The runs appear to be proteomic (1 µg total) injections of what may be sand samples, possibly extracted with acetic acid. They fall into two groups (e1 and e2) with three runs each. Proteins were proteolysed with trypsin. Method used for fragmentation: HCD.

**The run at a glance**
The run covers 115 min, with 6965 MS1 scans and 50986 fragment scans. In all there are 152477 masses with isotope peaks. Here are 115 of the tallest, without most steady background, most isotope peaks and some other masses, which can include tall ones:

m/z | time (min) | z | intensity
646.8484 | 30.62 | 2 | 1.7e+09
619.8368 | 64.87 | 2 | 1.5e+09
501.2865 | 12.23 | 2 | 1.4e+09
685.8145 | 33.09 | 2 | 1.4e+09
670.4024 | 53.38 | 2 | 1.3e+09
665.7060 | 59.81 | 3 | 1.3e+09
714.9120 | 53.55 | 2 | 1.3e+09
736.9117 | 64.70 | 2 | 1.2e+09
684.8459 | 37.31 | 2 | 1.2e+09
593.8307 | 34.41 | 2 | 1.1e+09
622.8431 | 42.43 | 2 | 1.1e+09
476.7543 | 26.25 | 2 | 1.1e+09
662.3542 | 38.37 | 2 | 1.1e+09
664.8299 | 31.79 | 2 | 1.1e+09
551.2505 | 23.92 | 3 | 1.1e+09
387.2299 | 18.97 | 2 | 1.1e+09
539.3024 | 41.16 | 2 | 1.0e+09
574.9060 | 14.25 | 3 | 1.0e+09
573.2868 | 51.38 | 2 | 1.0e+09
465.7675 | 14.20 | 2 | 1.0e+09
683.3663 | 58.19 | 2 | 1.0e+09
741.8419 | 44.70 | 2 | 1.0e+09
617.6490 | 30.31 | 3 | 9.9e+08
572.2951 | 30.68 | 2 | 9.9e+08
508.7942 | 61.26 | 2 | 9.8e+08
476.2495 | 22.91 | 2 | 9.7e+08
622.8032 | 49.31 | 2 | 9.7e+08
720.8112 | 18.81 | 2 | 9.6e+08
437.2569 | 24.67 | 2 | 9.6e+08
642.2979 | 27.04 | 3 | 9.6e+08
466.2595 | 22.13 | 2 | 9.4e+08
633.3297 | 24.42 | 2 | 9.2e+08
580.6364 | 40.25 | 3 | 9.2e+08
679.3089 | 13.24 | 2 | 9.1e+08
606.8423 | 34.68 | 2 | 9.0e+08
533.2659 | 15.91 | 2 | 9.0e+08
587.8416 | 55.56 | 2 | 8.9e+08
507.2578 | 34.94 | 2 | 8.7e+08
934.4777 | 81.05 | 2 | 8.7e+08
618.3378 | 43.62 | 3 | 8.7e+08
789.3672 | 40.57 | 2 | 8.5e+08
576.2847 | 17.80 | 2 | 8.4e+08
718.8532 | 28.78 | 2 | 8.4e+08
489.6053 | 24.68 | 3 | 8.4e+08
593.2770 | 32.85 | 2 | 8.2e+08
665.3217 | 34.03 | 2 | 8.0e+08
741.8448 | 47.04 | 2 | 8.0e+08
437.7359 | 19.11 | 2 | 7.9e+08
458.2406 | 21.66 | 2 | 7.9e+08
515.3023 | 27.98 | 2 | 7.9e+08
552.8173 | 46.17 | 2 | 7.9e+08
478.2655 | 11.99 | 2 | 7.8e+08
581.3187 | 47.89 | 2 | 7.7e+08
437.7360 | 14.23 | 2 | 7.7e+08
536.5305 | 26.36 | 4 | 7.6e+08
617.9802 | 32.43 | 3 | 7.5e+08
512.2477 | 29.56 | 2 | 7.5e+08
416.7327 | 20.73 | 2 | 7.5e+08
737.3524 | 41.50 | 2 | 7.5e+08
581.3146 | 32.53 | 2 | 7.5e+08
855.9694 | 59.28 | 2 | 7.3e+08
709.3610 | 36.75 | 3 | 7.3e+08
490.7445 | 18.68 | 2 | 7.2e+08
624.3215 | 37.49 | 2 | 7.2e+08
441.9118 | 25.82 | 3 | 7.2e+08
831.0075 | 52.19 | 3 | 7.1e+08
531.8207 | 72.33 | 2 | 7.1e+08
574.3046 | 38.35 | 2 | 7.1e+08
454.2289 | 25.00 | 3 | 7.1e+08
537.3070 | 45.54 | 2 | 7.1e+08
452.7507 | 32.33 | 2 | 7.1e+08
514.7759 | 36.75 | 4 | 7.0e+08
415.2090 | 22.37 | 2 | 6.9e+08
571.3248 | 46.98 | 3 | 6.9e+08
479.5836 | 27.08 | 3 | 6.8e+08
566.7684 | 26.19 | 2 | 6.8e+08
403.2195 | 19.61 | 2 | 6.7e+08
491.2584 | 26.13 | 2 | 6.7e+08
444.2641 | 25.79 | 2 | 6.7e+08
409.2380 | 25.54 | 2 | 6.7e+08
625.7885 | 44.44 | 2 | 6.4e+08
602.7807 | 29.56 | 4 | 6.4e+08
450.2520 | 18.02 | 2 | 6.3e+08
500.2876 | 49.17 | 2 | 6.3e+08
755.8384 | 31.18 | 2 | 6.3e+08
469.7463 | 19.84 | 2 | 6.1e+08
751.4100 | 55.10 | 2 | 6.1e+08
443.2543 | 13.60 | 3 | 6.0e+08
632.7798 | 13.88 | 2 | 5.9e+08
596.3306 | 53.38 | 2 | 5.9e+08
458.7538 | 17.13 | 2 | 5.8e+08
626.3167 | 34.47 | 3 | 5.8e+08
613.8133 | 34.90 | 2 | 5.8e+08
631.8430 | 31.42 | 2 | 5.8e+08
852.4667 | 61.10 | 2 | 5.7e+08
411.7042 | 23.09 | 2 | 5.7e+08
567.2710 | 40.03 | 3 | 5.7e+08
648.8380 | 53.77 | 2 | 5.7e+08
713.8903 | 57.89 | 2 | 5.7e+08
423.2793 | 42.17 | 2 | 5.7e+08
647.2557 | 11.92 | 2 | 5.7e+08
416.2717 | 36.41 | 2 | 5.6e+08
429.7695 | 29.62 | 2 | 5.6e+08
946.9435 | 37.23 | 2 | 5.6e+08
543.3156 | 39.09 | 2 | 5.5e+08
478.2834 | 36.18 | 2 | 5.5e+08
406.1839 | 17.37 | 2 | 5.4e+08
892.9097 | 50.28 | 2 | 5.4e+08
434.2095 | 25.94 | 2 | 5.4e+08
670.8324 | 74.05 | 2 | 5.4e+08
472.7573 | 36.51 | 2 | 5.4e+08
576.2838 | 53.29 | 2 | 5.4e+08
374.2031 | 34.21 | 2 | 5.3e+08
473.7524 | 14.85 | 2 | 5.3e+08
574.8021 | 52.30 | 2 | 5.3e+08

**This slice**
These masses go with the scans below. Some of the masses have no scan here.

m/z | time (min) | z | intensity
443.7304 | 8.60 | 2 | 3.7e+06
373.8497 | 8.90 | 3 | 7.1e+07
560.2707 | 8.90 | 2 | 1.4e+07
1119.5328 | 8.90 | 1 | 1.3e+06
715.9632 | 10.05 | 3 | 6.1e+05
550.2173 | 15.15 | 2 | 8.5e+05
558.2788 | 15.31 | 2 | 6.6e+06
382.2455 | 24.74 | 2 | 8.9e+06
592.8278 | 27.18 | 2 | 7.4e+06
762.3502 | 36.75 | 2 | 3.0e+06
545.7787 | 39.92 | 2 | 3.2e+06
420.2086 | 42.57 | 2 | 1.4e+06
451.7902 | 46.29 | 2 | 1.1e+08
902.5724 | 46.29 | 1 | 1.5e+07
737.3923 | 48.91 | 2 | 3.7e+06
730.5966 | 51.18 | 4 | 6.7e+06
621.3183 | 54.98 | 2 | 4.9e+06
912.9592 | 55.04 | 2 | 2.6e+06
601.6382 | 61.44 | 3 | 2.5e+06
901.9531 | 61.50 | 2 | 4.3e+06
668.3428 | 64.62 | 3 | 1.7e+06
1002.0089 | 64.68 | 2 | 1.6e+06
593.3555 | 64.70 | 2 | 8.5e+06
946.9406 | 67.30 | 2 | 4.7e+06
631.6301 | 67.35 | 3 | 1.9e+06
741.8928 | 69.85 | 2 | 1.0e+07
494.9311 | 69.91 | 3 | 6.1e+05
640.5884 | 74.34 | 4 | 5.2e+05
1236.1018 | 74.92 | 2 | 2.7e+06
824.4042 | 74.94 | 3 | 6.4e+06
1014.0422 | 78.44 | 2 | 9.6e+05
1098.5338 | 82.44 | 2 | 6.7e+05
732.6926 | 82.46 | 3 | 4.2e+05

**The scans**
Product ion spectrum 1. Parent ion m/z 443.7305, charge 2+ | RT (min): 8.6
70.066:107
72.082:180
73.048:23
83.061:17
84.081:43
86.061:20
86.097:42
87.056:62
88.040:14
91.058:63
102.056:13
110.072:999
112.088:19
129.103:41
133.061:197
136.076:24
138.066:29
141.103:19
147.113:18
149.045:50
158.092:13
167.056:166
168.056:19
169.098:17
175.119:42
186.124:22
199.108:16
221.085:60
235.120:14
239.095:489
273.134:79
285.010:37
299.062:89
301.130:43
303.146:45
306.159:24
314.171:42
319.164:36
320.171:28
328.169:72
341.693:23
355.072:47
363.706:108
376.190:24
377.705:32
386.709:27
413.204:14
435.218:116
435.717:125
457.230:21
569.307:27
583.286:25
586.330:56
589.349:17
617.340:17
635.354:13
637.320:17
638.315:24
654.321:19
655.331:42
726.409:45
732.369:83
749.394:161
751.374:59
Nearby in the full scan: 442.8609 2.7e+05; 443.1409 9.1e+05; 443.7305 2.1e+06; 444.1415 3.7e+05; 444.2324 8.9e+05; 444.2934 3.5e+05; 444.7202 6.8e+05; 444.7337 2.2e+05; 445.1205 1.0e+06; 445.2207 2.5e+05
Potential peptides:
- HYRPTVN | probable, 95%
Ion assignments: 133.061 = y_1; 586.330 = y_5; 749.394 = y_6; 301.130 = b_2; 457.230 = b_3; 655.331 = b_5; 328.169 = b_5^2+; 377.705 = b_6^2+; 413.204 = y_4-NH3; 569.307 = y_5-NH3; 732.369 = y_6-NH3; 637.320 = b_5-H2O; 319.164 = b_5-H2O^2+; 273.134 = a_2; 435.218 = precursor-NH3^2+; 199.108 = internal PT; 320.171 = internal YR; 70.066 = imm P; 72.082 = imm V; 87.056 = imm N; 110.072 = imm H; 112.088 = imm R-NH3; 136.076 = imm Y; 435.717 = precursor-NH3^2+ isotope

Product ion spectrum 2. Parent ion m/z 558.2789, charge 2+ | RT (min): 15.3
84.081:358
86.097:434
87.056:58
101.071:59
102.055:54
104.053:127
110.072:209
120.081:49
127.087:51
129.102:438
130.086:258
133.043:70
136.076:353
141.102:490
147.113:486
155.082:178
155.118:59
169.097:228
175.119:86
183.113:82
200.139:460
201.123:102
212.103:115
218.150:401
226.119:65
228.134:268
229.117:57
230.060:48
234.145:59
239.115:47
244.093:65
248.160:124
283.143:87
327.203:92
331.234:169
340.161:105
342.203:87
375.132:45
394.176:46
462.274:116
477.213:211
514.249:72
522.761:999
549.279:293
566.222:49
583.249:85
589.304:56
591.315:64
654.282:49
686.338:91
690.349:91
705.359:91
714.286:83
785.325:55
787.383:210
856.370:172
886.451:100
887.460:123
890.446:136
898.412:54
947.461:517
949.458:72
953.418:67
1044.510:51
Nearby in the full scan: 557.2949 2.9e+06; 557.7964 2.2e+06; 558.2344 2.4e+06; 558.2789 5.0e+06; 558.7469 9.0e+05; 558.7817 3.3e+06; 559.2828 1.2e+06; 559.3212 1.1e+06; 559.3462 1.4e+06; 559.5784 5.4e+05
Potential peptides:
- APGGQNEMLAK | secure, 99%
Ion assignments: 147.113 = y_1; 218.150 = y_2; 331.234 = y_3; 462.274 = y_4; 591.315 = y_5; 705.359 = y_6; 890.446 = y_8; 947.461 = y_9; 1044.510 = y_10; 522.761 = y_10^2+; 169.097 = b_2; 226.119 = b_3; 283.143 = b_4; 654.282 = b_7; 785.325 = b_8; 898.412 = b_9; 129.102 = y_1-H2O; 130.086 = y_1-NH3; 200.139 = y_2-H2O; 201.123 = y_2-NH3; 514.249 = y_10-NH3^2+; 394.176 = b_5-NH3; 141.102 = a_2; 549.279 = precursor-H2O^2+; 127.087 = internal PG-CO; 155.082 = internal PG; 212.103 = internal PGG; 244.093 = internal NE; 340.161 = internal PGGQ; 375.132 = internal NEM; 583.249 = internal PGGQNE; 84.081 = imm K-NH3; 86.097 = imm L/I; 87.056 = imm N; 101.071 = imm Q; 102.055 = imm E; 104.053 = imm M

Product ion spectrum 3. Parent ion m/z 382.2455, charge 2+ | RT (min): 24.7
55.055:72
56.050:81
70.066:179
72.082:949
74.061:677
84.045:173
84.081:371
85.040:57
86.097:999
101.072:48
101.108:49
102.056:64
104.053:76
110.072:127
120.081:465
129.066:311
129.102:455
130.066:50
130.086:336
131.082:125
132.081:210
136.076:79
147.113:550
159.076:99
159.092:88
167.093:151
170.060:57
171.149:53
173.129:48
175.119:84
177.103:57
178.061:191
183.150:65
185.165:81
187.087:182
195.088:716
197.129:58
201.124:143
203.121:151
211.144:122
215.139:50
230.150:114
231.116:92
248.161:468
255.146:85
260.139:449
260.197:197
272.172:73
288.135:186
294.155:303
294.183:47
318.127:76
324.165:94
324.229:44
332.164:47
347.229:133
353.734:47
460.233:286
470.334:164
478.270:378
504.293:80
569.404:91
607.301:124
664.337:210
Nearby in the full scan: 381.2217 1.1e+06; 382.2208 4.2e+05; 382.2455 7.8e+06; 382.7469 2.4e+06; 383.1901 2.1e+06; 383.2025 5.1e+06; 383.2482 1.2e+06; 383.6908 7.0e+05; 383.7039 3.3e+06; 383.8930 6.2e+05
Potential peptides: unidentified

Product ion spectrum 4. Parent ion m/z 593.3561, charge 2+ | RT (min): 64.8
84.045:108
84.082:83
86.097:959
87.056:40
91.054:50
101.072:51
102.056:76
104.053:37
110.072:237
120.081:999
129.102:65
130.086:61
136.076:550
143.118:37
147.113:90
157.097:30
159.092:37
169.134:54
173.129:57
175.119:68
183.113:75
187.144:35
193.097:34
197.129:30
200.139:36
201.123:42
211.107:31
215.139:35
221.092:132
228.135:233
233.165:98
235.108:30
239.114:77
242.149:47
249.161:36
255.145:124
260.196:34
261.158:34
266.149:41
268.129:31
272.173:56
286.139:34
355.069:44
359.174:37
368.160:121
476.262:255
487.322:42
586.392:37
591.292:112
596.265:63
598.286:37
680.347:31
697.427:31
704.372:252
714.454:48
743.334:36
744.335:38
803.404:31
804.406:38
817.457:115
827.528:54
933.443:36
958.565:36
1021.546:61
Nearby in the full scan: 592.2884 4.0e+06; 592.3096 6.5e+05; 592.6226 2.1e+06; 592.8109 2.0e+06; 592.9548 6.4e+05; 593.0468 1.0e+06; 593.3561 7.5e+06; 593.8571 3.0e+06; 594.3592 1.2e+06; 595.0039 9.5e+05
Potential peptides:
- INMLQVNILK | probable, 95%
Ion assignments: 147.113 = y_1; 260.196 = y_2; 487.322 = y_4; 586.392 = y_5; 714.454 = y_6; 827.528 = y_7; 958.565 = y_8; 228.135 = b_2; 359.174 = b_3; 129.102 = y_1-H2O; 130.086 = y_1-NH3; 697.427 = y_6-NH3; 211.107 = b_2-NH3; 200.139 = a_2; 84.045 = imm Q-NH3; 84.082 = imm K-NH3; 86.097 = imm L/I; 87.056 = imm N; 101.072 = imm Q; 104.053 = imm M

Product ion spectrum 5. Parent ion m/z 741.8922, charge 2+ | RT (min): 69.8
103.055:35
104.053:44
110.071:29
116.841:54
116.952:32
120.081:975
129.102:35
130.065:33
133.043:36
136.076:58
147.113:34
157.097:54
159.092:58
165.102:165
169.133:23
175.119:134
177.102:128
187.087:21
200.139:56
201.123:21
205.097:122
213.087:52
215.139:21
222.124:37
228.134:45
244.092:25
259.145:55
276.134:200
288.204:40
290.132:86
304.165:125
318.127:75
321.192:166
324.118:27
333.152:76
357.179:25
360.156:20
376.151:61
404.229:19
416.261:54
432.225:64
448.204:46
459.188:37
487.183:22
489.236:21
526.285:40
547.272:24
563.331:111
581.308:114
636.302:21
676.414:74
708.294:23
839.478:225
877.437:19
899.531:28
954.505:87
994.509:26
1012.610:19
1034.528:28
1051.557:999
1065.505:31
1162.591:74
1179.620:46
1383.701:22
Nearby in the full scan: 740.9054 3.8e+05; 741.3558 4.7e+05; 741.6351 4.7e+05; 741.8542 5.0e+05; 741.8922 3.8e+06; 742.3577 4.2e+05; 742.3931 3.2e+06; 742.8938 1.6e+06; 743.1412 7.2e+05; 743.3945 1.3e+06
Potential peptides:
- VGFQPDYLFQLR | secure, 99%
Ion assignments: 175.119 = y_1; 288.204 = y_2; 416.261 = y_3; 563.331 = y_4; 676.414 = y_5; 839.478 = y_6; 954.505 = y_7; 1051.557 = y_8; 526.285 = y_8^2+; 1179.620 = y_9; 1383.701 = y_11; 157.097 = b_2; 304.165 = b_3; 432.225 = b_4; 1034.528 = y_8-NH3; 1162.591 = y_9-NH3; 581.308 = y_9-H2O^2+; 129.102 = a_2; 404.229 = a_4; 177.102 = internal GF-CO; 205.097 = internal GF; 213.087 = internal PD; 276.134 = internal FQ; 376.151 = internal PDY; 489.236 = internal PDYL; 636.302 = internal PDYLF; 120.081 = imm F; 136.076 = imm Y

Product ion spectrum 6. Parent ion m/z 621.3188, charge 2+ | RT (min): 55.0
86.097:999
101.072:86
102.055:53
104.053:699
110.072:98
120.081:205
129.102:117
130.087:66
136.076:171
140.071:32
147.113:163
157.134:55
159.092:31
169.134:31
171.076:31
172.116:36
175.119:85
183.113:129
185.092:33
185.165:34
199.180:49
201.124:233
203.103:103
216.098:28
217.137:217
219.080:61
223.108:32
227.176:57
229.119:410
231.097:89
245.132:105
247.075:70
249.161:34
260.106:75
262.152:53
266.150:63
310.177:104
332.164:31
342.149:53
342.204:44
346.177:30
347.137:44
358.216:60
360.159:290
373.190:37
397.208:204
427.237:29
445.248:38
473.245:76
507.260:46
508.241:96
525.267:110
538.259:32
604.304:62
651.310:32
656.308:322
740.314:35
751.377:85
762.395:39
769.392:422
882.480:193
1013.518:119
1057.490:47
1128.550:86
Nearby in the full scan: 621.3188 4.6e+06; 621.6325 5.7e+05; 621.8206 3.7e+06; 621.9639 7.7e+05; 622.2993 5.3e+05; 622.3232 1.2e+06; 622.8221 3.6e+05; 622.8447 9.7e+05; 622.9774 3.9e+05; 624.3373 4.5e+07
Potential peptides:
- LDMLLMQSYK | secure, 99%
Ion assignments: 147.113 = y_1; 310.177 = y_2; 397.208 = y_3; 525.267 = y_4; 656.308 = y_5; 769.392 = y_6; 882.480 = y_7; 1013.518 = y_8; 507.260 = y_8^2+; 1128.550 = y_9; 229.119 = b_2; 360.159 = b_3; 473.245 = b_4; 129.102 = y_1-H2O; 130.087 = y_1-NH3; 508.241 = y_4-NH3; 751.377 = y_6-H2O; 342.149 = b_3-H2O; 201.124 = a_2; 332.164 = a_3; 445.248 = a_4; 199.180 = internal LL-CO; 216.098 = internal QS; 217.137 = internal ML-CO; 219.080 = internal DM-CO; 227.176 = internal LL; 245.132 = internal ML; 247.075 = internal DM; 260.106 = internal MQ; 347.137 = internal MQS; 358.216 = internal MLL; 373.190 = internal LMQ; 86.097 = imm L/I; 101.072 = imm Q; 104.053 = imm M; 136.076 = imm Y

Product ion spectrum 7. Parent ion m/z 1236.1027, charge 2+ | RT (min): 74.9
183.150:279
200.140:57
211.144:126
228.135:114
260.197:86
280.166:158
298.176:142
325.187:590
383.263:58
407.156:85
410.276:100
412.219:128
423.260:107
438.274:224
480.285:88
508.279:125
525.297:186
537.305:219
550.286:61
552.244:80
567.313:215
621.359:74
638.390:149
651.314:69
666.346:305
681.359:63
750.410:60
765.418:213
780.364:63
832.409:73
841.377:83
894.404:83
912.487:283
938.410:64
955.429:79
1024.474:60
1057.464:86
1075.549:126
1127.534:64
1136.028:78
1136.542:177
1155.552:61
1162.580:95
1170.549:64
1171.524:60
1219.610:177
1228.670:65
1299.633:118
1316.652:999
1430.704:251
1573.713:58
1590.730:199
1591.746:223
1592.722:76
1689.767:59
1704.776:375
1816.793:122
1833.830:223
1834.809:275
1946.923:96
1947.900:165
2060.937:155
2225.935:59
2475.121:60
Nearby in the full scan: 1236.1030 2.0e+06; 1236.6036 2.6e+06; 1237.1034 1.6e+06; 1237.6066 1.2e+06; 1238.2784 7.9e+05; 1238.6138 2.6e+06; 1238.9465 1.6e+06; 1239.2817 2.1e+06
Potential peptides:
- ISPINLENC[Carbamidomethyl]NPGSYFVENYIK | secure, 99%
Ion assignments: 260.197 = y_2; 423.260 = y_3; 537.305 = y_4; 666.346 = y_5; 765.418 = y_6; 912.487 = y_7; 1075.549 = y_8; 1162.580 = y_9; 1219.610 = y_10; 1316.652 = y_11; 1430.704 = y_12; 1590.730 = y_13; 1704.776 = y_14; 1833.830 = y_15; 1946.923 = y_16; 2060.937 = y_17; 1136.028 = y_19^2+; 298.176 = b_3; 525.297 = b_5; 638.390 = b_6; 1155.552 = b_10; 1299.633 = y_11-NH3; 1573.713 = y_13-NH3; 1816.793 = y_15-NH3; 1127.534 = y_19-NH3^2+; 1170.549 = y_20-H2O^2+; 280.166 = b_3-H2O; 508.279 = b_5-NH3; 621.359 = b_6-NH3; 750.410 = b_7-NH3; 1024.474 = b_9-NH3; 1689.767 = b_15-NH3; 183.150 = internal PI-CO; 200.140 = internal IN-CO; 211.144 = internal PI; 228.135 = internal IN; 325.187 = internal PIN; 407.156 = internal ENY; 412.219 = internal SPIN; 438.274 = internal PINL; 552.244 = internal PGSYF; 567.313 = internal PINLE; 651.314 = internal PGSYFV; 681.359 = internal PINLEN; 1591.746 = y_13 isotope

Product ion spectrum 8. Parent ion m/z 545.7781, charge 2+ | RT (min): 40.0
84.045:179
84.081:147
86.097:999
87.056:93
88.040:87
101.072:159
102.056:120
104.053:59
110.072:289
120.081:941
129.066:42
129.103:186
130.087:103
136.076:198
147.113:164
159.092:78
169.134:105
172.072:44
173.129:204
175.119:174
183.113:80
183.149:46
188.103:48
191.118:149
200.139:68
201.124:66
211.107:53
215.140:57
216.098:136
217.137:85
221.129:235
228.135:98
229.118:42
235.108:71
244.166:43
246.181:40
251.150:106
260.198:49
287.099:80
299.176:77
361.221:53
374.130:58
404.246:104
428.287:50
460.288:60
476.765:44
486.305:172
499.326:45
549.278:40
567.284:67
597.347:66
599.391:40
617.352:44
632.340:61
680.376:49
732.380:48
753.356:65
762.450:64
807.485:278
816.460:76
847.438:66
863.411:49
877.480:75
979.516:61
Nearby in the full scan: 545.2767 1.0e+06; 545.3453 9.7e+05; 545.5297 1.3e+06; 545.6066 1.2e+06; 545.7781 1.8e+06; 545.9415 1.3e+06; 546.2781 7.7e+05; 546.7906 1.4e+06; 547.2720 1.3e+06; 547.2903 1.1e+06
Potential peptides:
- LNMDVEELK | secure, 99%
Ion assignments: 147.113 = y_1; 260.198 = y_2; 617.352 = y_5; 732.380 = y_6; 228.135 = b_2; 129.103 = y_1-H2O; 130.087 = y_1-NH3; 211.107 = b_2-NH3; 200.139 = a_2; 84.045 = imm E-H2O; 84.081 = imm K-NH3; 86.097 = imm L/I; 87.056 = imm N; 88.040 = imm D; 102.056 = imm E; 104.053 = imm M

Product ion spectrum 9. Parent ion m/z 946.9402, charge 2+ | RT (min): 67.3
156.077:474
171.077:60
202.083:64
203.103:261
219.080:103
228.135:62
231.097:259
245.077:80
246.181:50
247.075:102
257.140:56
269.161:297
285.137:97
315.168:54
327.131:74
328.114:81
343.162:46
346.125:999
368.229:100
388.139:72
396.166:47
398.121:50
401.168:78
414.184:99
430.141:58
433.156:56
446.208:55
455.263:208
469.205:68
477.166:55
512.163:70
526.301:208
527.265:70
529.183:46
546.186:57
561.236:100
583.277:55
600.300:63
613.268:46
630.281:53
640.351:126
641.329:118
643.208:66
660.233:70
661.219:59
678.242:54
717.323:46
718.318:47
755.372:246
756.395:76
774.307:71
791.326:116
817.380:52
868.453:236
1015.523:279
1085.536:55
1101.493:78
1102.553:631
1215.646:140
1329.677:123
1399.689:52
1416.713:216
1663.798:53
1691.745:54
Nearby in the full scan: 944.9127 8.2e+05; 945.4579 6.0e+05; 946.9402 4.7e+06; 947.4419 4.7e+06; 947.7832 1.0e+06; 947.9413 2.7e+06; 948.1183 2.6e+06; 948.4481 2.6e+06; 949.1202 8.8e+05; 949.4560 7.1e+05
Potential peptides:
- TEDMSNLSFLNDASVLH | secure, 99%
Ion assignments: 156.077 = y_1; 269.161 = y_2; 368.229 = y_3; 455.263 = y_4; 526.301 = y_5; 641.329 = y_6; 755.372 = y_7; 868.453 = y_8; 1015.523 = y_9; 1102.553 = y_10; 1215.646 = y_11; 1329.677 = y_12; 1416.713 = y_13; 231.097 = b_2; 346.125 = b_3; 477.166 = b_4; 678.242 = b_6; 791.326 = b_7; 1085.536 = y_10-NH3; 1399.689 = y_13-NH3; 328.114 = b_3-H2O; 546.186 = b_5-H2O; 660.233 = b_6-H2O; 661.219 = b_6-NH3; 774.307 = b_7-NH3; 203.103 = a_2; 202.083 = internal SN; 219.080 = internal MS; 228.135 = internal NL; 245.077 = internal ED; 247.075 = internal DM; 315.168 = internal SNL; 343.162 = internal LND; 446.208 = internal MSNL

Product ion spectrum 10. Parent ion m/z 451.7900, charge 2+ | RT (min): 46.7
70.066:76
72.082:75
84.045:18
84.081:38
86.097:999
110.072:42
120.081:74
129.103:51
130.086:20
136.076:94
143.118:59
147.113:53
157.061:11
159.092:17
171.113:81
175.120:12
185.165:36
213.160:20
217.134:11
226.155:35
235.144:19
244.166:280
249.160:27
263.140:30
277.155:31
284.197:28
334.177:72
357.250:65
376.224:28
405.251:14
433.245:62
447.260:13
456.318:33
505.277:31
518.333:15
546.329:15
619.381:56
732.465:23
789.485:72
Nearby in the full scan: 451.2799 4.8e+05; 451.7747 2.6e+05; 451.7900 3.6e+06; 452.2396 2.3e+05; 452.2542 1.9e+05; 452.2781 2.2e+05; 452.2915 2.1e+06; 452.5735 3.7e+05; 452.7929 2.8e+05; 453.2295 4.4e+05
Potential peptides:
- LGLYVLPK | secure, 99%
Ion assignments: 147.113 = y_1; 244.166 = y_2; 357.250 = y_3; 456.318 = y_4; 619.381 = y_5; 732.465 = y_6; 789.485 = y_7; 171.113 = b_2; 284.197 = b_3; 447.260 = b_4; 546.329 = b_5; 129.103 = y_1-H2O; 130.086 = y_1-NH3; 226.155 = y_2-H2O; 143.118 = a_2; 518.333 = a_5; 185.165 = internal VL-CO; 213.160 = internal VL; 235.144 = internal YV-CO; 249.160 = internal LY-CO; 263.140 = internal YV; 277.155 = internal LY; 334.177 = internal GLY; 376.224 = internal LYV; 433.245 = internal GLYV; 70.066 = imm P; 72.082 = imm V; 84.081 = imm K-NH3; 86.097 = imm L/I; 136.076 = imm Y

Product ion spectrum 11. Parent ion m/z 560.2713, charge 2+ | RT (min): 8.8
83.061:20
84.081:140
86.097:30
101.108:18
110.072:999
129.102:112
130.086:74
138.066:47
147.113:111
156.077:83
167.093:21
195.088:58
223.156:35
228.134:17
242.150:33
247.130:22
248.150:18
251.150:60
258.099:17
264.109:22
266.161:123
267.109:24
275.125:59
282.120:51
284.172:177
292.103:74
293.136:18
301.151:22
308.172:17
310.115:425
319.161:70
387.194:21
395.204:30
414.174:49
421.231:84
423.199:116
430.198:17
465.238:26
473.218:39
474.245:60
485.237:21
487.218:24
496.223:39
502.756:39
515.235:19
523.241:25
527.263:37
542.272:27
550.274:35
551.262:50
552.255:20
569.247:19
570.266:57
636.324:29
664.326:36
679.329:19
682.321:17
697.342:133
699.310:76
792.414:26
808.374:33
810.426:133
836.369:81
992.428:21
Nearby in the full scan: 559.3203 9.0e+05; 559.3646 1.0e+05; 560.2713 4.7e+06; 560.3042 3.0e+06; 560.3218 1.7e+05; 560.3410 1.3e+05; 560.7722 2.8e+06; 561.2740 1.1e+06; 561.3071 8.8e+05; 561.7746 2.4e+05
Potential peptides:
- DGHLFEHHK | secure, 99%
Ion assignments: 147.113 = y_1; 284.172 = y_2; 421.231 = y_3; 550.274 = y_4; 697.342 = y_5; 810.426 = y_6; 474.245 = y_7^2+; 502.756 = y_8^2+; 310.115 = b_3; 423.199 = b_4; 570.266 = b_5; 699.310 = b_6; 836.369 = b_7; 487.218 = b_8^2+; 129.102 = y_1-H2O; 130.086 = y_1-NH3; 266.161 = y_2-H2O; 679.329 = y_5-H2O; 792.414 = y_6-H2O; 465.238 = y_7-H2O^2+; 292.103 = b_3-H2O; 552.255 = b_5-H2O; 282.120 = a_3; 395.204 = a_4; 542.272 = a_5; 808.374 = a_7; 551.262 = precursor-H2O^2+; 167.093 = internal GH-CO; 195.088 = internal GH; 223.156 = internal HL-CO; 247.130 = internal HH-CO; 251.150 = internal HL; 267.109 = internal EH; 275.125 = internal HH; 308.172 = internal GHL; 414.174 = internal FEH; 527.263 = internal HLFE; 84.081 = imm K-NH3; 86.097 = imm L/I; 101.108 = imm K; 110.072 = imm H

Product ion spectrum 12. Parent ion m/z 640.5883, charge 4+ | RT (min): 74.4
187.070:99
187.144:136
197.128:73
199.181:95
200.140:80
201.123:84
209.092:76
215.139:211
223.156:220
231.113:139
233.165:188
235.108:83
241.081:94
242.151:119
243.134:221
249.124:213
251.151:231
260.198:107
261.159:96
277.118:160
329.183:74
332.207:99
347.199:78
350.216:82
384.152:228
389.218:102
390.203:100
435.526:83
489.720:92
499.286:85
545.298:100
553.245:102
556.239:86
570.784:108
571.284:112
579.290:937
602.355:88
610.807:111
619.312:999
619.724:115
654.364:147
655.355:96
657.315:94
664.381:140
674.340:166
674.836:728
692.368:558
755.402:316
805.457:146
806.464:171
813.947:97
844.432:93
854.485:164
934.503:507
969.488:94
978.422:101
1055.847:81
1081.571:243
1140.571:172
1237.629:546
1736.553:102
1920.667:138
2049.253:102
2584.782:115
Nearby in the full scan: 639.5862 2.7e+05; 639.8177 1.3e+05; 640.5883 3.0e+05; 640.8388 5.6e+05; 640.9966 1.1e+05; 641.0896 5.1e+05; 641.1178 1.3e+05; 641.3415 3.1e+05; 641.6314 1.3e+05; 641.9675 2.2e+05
Potential peptides:
- HIVNDILEFLQPGNDVTHEQLK | secure, 99%
Ion assignments: 260.198 = y_2; 654.364 = y_5; 755.402 = y_6; 854.485 = y_7; 969.488 = y_8; 1140.571 = y_10; 570.784 = y_10^2+; 1237.629 = y_11; 619.312 = y_11^2+; 251.151 = b_2; 350.216 = b_3; 579.290 = b_5; 692.368 = b_6; 805.457 = b_7; 934.503 = b_8; 1081.571 = b_9; 499.286 = y_4-H2O; 610.807 = y_11-NH3^2+; 674.340 = y_12-H2O^2+; 674.836 = y_12-NH3^2+; 332.207 = b_3-H2O; 844.432 = b_15-H2O^2+; 223.156 = a_2; 664.381 = a_6; 201.123 = internal VT; 215.139 = internal LE-CO; 233.165 = internal FL-CO; 242.151 = internal LQ; 243.134 = internal LE; 249.124 = internal EF-CO; 261.159 = internal FL; 277.118 = internal EF; 384.152 = internal PGND; 389.218 = internal FLQ; 390.203 = internal LEF; 571.284 = y_10^2+ isotope

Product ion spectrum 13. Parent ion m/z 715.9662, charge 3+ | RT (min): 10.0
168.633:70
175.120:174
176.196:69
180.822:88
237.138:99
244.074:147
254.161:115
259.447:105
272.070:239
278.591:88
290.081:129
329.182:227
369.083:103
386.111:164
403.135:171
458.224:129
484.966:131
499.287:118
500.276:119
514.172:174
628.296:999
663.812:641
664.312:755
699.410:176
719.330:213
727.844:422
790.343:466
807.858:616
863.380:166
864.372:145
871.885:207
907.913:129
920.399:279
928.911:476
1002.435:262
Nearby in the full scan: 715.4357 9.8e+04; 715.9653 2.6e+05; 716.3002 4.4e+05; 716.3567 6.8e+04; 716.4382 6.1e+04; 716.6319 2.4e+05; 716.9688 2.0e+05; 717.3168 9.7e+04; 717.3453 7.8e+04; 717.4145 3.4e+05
Potential peptides:
- EC[Carbamidomethyl]NQC[Carbamidomethyl]QAPRPDGGSGGGGGER | probable, 90%
Ion assignments: 175.120 = y_1; 790.343 = y_10; 1002.435 = y_12; 628.296 = y_14^2+; 663.812 = y_15^2+; 727.844 = y_16^2+; 807.858 = y_17^2+; 871.885 = y_18^2+; 928.911 = y_19^2+; 290.081 = b_2; 719.330 = y_16-NH3^2+; 863.380 = y_18-NH3^2+; 920.399 = y_19-NH3^2+; 272.070 = b_2-H2O; 386.111 = b_3-H2O; 514.172 = b_4-H2O; 254.161 = internal PR; 664.312 = y_15^2+ isotope

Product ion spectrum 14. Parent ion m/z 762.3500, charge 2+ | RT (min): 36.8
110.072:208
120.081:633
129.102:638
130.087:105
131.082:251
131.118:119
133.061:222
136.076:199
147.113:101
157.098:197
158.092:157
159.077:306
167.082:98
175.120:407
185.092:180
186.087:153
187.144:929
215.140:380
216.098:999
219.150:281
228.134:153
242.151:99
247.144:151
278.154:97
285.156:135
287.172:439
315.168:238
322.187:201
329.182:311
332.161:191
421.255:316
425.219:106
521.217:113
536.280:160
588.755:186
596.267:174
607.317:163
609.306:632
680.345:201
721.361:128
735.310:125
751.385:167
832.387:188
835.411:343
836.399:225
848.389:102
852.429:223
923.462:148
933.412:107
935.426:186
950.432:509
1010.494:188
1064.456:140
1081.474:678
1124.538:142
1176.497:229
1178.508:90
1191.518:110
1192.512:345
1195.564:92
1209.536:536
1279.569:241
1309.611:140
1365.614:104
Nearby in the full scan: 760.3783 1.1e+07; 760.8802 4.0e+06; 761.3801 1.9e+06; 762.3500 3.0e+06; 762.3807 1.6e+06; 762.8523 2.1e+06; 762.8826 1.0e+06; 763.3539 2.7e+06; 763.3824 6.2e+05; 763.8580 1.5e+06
Potential peptides:
- SAGVQMDNNADVFR | secure, 99%
Ion assignments: 175.120 = y_1; 322.187 = y_2; 421.255 = y_3; 536.280 = y_4; 607.317 = y_5; 721.361 = y_6; 835.411 = y_7; 950.432 = y_8; 1081.474 = y_9; 1209.536 = y_10; 1365.614 = y_12; 159.077 = b_2; 216.098 = b_3; 315.168 = b_4; 158.092 = y_1-NH3; 933.412 = y_8-NH3; 1064.456 = y_9-NH3; 1191.518 = y_10-H2O; 1192.512 = y_10-NH3; 596.267 = y_10-H2O^2+; 425.219 = b_5-H2O; 131.082 = a_2; 287.172 = a_4; 129.102 = internal GV-CO; 157.098 = internal GV; 186.087 = internal NA; 219.150 = internal VF-CO; 228.134 = internal VQ; 247.144 = internal VF; 285.156 = internal GVQ; 120.081 = imm F

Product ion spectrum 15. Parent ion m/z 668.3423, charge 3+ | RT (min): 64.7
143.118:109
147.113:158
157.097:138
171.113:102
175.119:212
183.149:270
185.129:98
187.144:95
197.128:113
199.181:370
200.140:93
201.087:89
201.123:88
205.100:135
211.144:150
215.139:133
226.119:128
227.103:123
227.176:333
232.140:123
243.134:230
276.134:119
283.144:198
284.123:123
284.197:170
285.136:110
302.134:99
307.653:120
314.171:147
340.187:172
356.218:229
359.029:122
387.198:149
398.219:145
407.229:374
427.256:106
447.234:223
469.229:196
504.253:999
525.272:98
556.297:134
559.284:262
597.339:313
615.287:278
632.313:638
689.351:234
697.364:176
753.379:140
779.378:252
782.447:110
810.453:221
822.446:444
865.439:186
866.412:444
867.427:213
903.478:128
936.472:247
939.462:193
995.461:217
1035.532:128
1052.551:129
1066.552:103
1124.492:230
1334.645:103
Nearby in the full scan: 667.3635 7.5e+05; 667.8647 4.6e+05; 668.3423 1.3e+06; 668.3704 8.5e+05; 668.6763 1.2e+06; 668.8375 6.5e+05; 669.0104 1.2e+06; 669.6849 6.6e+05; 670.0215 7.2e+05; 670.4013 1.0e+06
Potential peptides:
- ILELAEPIEESFQGGSAGR | secure, 99%
Ion assignments: 175.119 = y_1; 232.140 = y_2; 447.234 = y_5; 504.253 = y_6; 632.313 = y_7; 779.378 = y_8; 866.412 = y_9; 995.461 = y_10; 1124.492 = y_11; 1334.645 = y_13; 227.176 = b_2; 356.218 = b_3; 615.287 = y_7-NH3; 307.653 = y_7-H2O^2+; 936.472 = y_18-H2O^2+; 199.181 = a_2; 314.171 = internal ELA; 340.187 = internal EPI; 427.256 = internal LELA; 469.229 = internal EPIE
Another precursor seems to contribute: FHLIADLLQQPQPLPDR (3+, m/z 667.70): 285.136 = b_2; 387.198 = y_3; 398.219 = b_3; 597.339 = y_5; 697.364 = b_6; 810.453 = b_7; 822.446 = y_7

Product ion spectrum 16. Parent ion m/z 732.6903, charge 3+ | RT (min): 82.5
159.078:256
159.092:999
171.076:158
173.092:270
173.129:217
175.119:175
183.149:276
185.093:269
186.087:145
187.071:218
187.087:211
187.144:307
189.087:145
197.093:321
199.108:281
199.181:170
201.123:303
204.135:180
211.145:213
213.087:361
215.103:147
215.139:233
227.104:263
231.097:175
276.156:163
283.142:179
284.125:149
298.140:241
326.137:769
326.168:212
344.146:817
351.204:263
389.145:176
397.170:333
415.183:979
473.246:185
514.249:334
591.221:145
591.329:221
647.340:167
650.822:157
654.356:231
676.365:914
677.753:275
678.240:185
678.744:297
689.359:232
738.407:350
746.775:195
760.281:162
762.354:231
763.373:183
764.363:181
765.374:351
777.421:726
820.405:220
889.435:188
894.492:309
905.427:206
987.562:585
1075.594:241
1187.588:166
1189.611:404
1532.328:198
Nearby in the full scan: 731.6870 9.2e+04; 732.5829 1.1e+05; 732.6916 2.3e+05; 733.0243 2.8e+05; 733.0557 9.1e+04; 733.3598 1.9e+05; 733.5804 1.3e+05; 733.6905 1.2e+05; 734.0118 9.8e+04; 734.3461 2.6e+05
Potential peptides:
- [Acetyl]-ATEAVYGSWDSPITPDLFGK | secure, 99%
Ion assignments: 204.135 = y_2; 351.204 = y_3; 676.365 = y_6; 777.421 = y_7; 987.562 = y_9; 1189.611 = y_11; 215.103 = b_2; 344.146 = b_3; 415.183 = b_4; 514.249 = b_5; 197.093 = b_2-H2O; 326.137 = b_3-H2O; 397.170 = b_4-H2O; 183.149 = internal PI-CO; 185.093 = internal SP; 187.144 = internal IT-CO; 199.108 = internal TP; 211.145 = internal PI; 213.087 = internal PD; 215.139 = internal IT; 231.097 = internal TE; 389.145 = internal SWD; 159.092 = imm W

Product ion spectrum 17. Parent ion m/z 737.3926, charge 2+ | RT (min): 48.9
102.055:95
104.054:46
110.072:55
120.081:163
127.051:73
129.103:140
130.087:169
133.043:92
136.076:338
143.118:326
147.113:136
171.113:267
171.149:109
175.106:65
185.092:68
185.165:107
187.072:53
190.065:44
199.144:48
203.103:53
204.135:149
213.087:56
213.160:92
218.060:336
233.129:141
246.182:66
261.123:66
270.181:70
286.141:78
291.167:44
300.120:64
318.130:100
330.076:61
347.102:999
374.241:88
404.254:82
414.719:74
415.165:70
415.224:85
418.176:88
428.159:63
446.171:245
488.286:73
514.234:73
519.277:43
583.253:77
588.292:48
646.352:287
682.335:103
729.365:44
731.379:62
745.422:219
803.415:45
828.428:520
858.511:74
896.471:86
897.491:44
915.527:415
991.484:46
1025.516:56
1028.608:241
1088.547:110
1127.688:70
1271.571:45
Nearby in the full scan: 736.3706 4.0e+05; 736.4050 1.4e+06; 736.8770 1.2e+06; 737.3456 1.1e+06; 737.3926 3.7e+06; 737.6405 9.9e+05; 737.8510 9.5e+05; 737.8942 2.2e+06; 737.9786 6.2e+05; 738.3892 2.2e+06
Potential peptides:
- C[Carbamidomethyl]GEVLGLVGTNGIGK | secure, 99%
Ion assignments: 147.113 = y_1; 204.135 = y_2; 374.241 = y_4; 488.286 = y_5; 646.352 = y_7; 745.422 = y_8; 858.511 = y_9; 915.527 = y_10; 1028.608 = y_11; 1127.688 = y_12; 218.060 = b_2; 347.102 = b_3; 446.171 = b_4; 729.365 = b_7; 828.428 = b_8; 129.103 = y_1-H2O; 130.087 = y_1-NH3; 428.159 = b_4-H2O; 133.043 = a_1; 190.065 = a_2; 418.176 = a_4; 143.118 = internal LG-CO; 171.113 = internal LG; 185.165 = internal VL-CO; 187.072 = internal GE; 213.160 = internal VL; 270.181 = internal VLG; 286.141 = internal GEV; 102.055 = imm E
Another precursor seems to contribute: TTDMETIYDLGSK (2+, m/z 737.35): 203.103 = b_2; 291.167 = y_3; 318.130 = b_3; 404.254 = y_4; 519.277 = y_5; 896.471 = y_8; 1025.516 = y_9

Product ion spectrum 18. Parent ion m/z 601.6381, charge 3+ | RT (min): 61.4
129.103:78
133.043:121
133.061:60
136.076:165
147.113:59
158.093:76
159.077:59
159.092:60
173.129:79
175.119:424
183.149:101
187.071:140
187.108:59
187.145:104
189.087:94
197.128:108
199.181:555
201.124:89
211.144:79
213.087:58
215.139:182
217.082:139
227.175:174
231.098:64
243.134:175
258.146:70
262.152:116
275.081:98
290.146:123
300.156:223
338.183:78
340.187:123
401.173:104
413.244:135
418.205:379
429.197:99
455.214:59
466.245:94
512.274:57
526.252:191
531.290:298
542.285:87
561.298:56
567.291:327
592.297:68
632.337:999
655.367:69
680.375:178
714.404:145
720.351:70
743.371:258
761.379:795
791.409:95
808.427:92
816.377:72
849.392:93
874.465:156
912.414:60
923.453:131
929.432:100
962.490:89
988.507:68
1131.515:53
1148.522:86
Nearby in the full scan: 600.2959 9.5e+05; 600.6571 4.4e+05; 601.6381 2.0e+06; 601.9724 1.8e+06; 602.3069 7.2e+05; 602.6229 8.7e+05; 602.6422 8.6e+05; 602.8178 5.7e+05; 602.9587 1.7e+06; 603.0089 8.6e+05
Potential peptides:
- LIGELEC[Carbamidomethyl]NLETLQDR | secure, 99%
Ion assignments: 175.119 = y_1; 290.146 = y_2; 418.205 = y_3; 531.290 = y_4; 632.337 = y_5; 761.379 = y_6; 874.465 = y_7; 988.507 = y_8; 526.252 = y_13^3+; 227.175 = b_2; 413.244 = b_4; 655.367 = b_6; 929.432 = b_8; 158.093 = y_1-NH3; 743.371 = y_6-H2O; 1131.515 = y_9-NH3; 912.414 = b_8-NH3; 199.181 = a_2; 159.077 = internal GE-CO; 187.071 = internal GE; 187.145 = internal TL-CO; 197.128 = internal TL-H2O; 213.087 = internal ET-H2O; 215.139 = internal TL; 231.098 = internal ET; 243.134 = internal EL; 275.081 = internal C[Carbamidomethyl]N; 300.156 = internal IGE; 429.197 = internal GELE; 133.043 = imm C(cam)
Another precursor seems to contribute: EEPLEADVDQLTQYR (3+, m/z 602.63): 338.183 = y_2; 466.245 = y_3; 567.291 = y_4; 680.375 = y_5; 808.427 = y_6; 923.453 = y_7

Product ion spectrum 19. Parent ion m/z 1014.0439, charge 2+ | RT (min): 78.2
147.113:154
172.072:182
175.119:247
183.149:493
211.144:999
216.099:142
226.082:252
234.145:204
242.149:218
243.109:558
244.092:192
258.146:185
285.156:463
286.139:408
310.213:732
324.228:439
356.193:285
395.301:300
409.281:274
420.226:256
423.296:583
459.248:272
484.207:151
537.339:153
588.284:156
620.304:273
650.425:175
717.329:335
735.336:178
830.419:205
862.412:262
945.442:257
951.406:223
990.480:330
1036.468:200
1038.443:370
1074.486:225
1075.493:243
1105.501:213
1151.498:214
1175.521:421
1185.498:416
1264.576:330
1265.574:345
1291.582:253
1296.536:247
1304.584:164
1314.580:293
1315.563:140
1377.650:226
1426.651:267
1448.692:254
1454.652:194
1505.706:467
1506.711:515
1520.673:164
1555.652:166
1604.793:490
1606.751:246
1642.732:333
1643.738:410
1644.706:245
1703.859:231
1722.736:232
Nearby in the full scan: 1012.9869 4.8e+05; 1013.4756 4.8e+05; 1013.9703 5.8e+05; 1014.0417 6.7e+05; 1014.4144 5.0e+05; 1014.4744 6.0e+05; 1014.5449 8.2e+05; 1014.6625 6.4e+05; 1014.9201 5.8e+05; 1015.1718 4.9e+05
Potential peptides:
- LPIVVGALLDVDC[Carbamidomethyl]SEDAIK | secure, 98%
Ion assignments: 147.113 = y_1; 1036.468 = y_9; 1151.498 = y_10; 1264.576 = y_11; 1377.650 = y_12; 1448.692 = y_13; 1505.706 = y_14; 1604.793 = y_15; 1703.859 = y_16; 211.144 = b_2; 324.228 = b_3; 423.296 = b_4; 650.425 = b_7; 183.149 = a_2; 395.301 = a_4; 242.149 = internal GAL; 310.213 = internal PIV; 409.281 = internal PIVV; 537.339 = internal PIVVGA; 1265.574 = y_11 isotope; 1506.711 = y_14 isotope

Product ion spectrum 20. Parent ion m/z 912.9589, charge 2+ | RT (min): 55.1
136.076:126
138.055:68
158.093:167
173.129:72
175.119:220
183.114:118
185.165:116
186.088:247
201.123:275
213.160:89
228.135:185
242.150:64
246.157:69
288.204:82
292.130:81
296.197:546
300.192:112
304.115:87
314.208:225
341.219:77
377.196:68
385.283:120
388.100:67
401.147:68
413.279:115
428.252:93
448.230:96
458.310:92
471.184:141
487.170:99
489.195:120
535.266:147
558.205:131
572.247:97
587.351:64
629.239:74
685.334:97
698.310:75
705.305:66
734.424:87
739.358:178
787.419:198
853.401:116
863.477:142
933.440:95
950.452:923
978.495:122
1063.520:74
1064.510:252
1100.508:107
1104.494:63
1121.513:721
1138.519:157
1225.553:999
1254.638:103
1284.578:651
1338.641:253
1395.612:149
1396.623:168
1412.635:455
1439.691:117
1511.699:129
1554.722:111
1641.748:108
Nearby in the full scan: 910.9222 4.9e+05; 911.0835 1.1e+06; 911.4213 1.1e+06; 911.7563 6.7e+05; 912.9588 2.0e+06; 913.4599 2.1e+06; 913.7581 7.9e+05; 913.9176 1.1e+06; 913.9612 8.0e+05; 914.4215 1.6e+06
Potential peptides:
- ISLVQYGNPNGFSAMAR | secure, 99%
Ion assignments: 175.119 = y_1; 246.157 = y_2; 377.196 = y_3; 448.230 = y_4; 535.266 = y_5; 739.358 = y_7; 853.401 = y_8; 950.452 = y_9; 1064.510 = y_10; 1121.513 = y_11; 1284.578 = y_12; 1412.635 = y_13; 1511.699 = y_14; 201.123 = b_2; 314.208 = b_3; 413.279 = b_4; 158.093 = y_1-NH3; 933.440 = y_9-NH3; 1104.494 = y_11-NH3; 1395.612 = y_13-NH3; 698.310 = y_13-NH3^2+; 183.114 = b_2-H2O; 296.197 = b_3-H2O; 173.129 = a_2; 385.283 = a_4; 185.165 = internal LV-CO; 213.160 = internal LV; 228.135 = internal VQ; 292.130 = internal QY; 300.192 = internal SLV; 341.219 = internal LVQ; 428.252 = internal SLVQ; 136.076 = imm Y; 1396.623 = y_13-NH3 isotope
Another precursor seems to contribute: NASDTISC[Carbamidomethyl]DEFEAVIR (2+, m/z 913.92): 186.088 = b_2; 288.204 = y_2; 458.310 = y_4; 489.195 = b_5; 587.351 = y_5; 734.424 = y_6; 978.495 = y_8; 1138.519 = y_9; 1225.553 = y_10; 1338.641 = y_11; 1439.691 = y_12; 1641.748 = y_14

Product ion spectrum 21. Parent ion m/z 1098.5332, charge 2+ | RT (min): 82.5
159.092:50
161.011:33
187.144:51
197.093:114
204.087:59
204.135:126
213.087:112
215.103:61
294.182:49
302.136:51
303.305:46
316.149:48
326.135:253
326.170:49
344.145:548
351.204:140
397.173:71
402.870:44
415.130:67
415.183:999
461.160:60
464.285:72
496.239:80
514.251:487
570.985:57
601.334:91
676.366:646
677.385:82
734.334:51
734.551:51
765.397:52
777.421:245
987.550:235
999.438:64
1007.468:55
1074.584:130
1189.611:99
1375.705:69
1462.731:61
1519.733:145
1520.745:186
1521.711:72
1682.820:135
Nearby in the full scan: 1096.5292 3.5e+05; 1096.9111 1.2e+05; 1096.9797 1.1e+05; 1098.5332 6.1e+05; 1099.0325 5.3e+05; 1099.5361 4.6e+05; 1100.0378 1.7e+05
Same neutral mass as scan 16, at another charge and at about the same time. Shared peaks include scan 16's b_4, b_5, y_2, y_3, y_6, y_7, y_9 and y_11.
Potential peptides:
- [Acetyl]-ATEAVYGSWDSPITPDLFGK | secure, 99%
Ion assignments: 204.135 = y_2; 351.204 = y_3; 464.285 = y_4; 676.366 = y_6; 777.421 = y_7; 987.550 = y_9; 1074.584 = y_10; 1189.611 = y_11; 1375.705 = y_12; 1462.731 = y_13; 1519.733 = y_14; 1682.820 = y_15; 215.103 = b_2; 344.145 = b_3; 415.183 = b_4; 514.251 = b_5; 734.334 = b_7; 197.093 = b_2-H2O; 326.135 = b_3-H2O; 397.173 = b_4-H2O; 496.239 = b_5-H2O; 316.149 = a_3; 213.087 = internal PD; 302.136 = internal TEA; 326.170 = internal PDL; 159.092 = imm W; 1520.745 = y_14 isotope

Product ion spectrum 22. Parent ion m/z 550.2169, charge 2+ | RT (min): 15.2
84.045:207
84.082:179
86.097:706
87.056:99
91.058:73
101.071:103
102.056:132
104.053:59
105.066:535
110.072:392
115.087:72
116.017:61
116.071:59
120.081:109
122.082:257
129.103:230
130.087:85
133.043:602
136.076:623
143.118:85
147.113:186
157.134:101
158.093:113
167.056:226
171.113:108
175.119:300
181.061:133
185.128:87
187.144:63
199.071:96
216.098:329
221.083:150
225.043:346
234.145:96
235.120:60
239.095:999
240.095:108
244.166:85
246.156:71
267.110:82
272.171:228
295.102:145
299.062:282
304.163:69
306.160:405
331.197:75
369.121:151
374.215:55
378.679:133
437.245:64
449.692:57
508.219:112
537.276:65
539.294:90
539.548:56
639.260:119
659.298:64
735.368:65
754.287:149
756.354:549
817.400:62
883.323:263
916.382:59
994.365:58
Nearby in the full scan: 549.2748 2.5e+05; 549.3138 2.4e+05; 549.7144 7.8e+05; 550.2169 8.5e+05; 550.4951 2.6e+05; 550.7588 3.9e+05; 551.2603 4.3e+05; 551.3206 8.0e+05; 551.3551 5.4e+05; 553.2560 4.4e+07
Potential peptides:
- SQEDMSDMR isolated at M+1 | secure, 99%
Ion assignments: 175.119 = y_1; 306.160 = y_2; 508.219 = y_4; 639.260 = y_5; 754.287 = y_6; 883.323 = y_7; 216.098 = b_2; 158.093 = y_1-NH3; 994.365 = y_8-NH3; 199.071 = b_2-NH3; 84.045 = imm E-H2O; 101.071 = imm Q; 102.056 = imm E; 104.053 = imm M

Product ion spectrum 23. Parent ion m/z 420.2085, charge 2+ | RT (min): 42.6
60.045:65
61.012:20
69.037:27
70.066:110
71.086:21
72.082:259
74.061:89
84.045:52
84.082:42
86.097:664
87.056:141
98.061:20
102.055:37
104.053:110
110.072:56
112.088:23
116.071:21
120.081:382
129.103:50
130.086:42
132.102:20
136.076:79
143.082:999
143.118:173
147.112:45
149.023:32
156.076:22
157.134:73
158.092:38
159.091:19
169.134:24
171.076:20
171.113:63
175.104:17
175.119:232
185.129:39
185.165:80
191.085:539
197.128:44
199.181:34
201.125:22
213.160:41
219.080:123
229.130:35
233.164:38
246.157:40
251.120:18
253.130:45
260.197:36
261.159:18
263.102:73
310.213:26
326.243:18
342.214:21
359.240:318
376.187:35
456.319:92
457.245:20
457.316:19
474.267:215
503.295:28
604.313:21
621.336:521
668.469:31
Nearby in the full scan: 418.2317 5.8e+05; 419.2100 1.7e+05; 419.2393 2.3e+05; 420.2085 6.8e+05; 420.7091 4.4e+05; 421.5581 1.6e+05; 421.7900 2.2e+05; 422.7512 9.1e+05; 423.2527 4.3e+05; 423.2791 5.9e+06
Potential peptides:
- SMFDLAR | secure, 99%
Ion assignments: 175.119 = y_1; 246.157 = y_2; 359.240 = y_3; 474.267 = y_4; 621.336 = y_5; 219.080 = b_2; 158.092 = y_1-NH3; 229.130 = y_2-NH3; 342.214 = y_3-NH3; 457.245 = y_4-NH3; 604.313 = y_5-NH3; 60.045 = a_1; 191.085 = a_2; 157.134 = internal LA-CO; 185.129 = internal LA; 263.102 = internal FD; 376.187 = internal FDL; 86.097 = imm L/I; 104.053 = imm M; 112.088 = imm R-NH3; 120.081 = imm F

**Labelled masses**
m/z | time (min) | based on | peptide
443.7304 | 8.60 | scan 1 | HYRPTVN
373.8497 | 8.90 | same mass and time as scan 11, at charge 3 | DGHLFEHHK
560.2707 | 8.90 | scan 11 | DGHLFEHHK
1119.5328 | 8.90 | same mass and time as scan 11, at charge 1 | DGHLFEHHK
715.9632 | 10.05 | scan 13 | EC[Carbamidomethyl]NQC[Carbamidomethyl]QAPRPDGGSGGGGGER
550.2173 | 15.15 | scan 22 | SQEDMSDMR isolated at M+1
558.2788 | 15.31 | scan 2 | APGGQNEMLAK
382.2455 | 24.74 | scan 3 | not assigned
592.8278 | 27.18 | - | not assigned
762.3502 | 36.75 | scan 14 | SAGVQMDNNADVFR
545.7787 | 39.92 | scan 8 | LNMDVEELK
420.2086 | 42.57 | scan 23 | SMFDLAR
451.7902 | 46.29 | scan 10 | LGLYVLPK
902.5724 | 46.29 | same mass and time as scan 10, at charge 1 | LGLYVLPK
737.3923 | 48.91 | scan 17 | C[Carbamidomethyl]GEVLGLVGTNGIGK
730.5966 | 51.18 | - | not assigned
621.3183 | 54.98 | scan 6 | LDMLLMQSYK
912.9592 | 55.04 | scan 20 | ISLVQYGNPNGFSAMAR
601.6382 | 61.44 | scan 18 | LIGELEC[Carbamidomethyl]NLETLQDR
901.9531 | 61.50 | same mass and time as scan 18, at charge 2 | LIGELEC[Carbamidomethyl]NLETLQDR
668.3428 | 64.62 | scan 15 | ILELAEPIEESFQGGSAGR
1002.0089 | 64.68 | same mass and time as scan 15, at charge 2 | ILELAEPIEESFQGGSAGR
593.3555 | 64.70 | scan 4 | INMLQVNILK
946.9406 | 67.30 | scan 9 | TEDMSNLSFLNDASVLH
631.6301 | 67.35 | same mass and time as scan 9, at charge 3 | TEDMSNLSFLNDASVLH
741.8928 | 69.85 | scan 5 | VGFQPDYLFQLR
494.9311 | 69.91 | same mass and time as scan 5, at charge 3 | VGFQPDYLFQLR
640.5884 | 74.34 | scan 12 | HIVNDILEFLQPGNDVTHEQLK
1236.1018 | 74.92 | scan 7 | ISPINLENC[Carbamidomethyl]NPGSYFVENYIK
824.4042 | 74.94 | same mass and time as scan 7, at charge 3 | ISPINLENC[Carbamidomethyl]NPGSYFVENYIK
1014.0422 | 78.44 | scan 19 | LPIVVGALLDVDC[Carbamidomethyl]SEDAIK
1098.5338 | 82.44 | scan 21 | [Acetyl]-ATEAVYGSWDSPITPDLFGK
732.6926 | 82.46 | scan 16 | [Acetyl]-ATEAVYGSWDSPITPDLFGK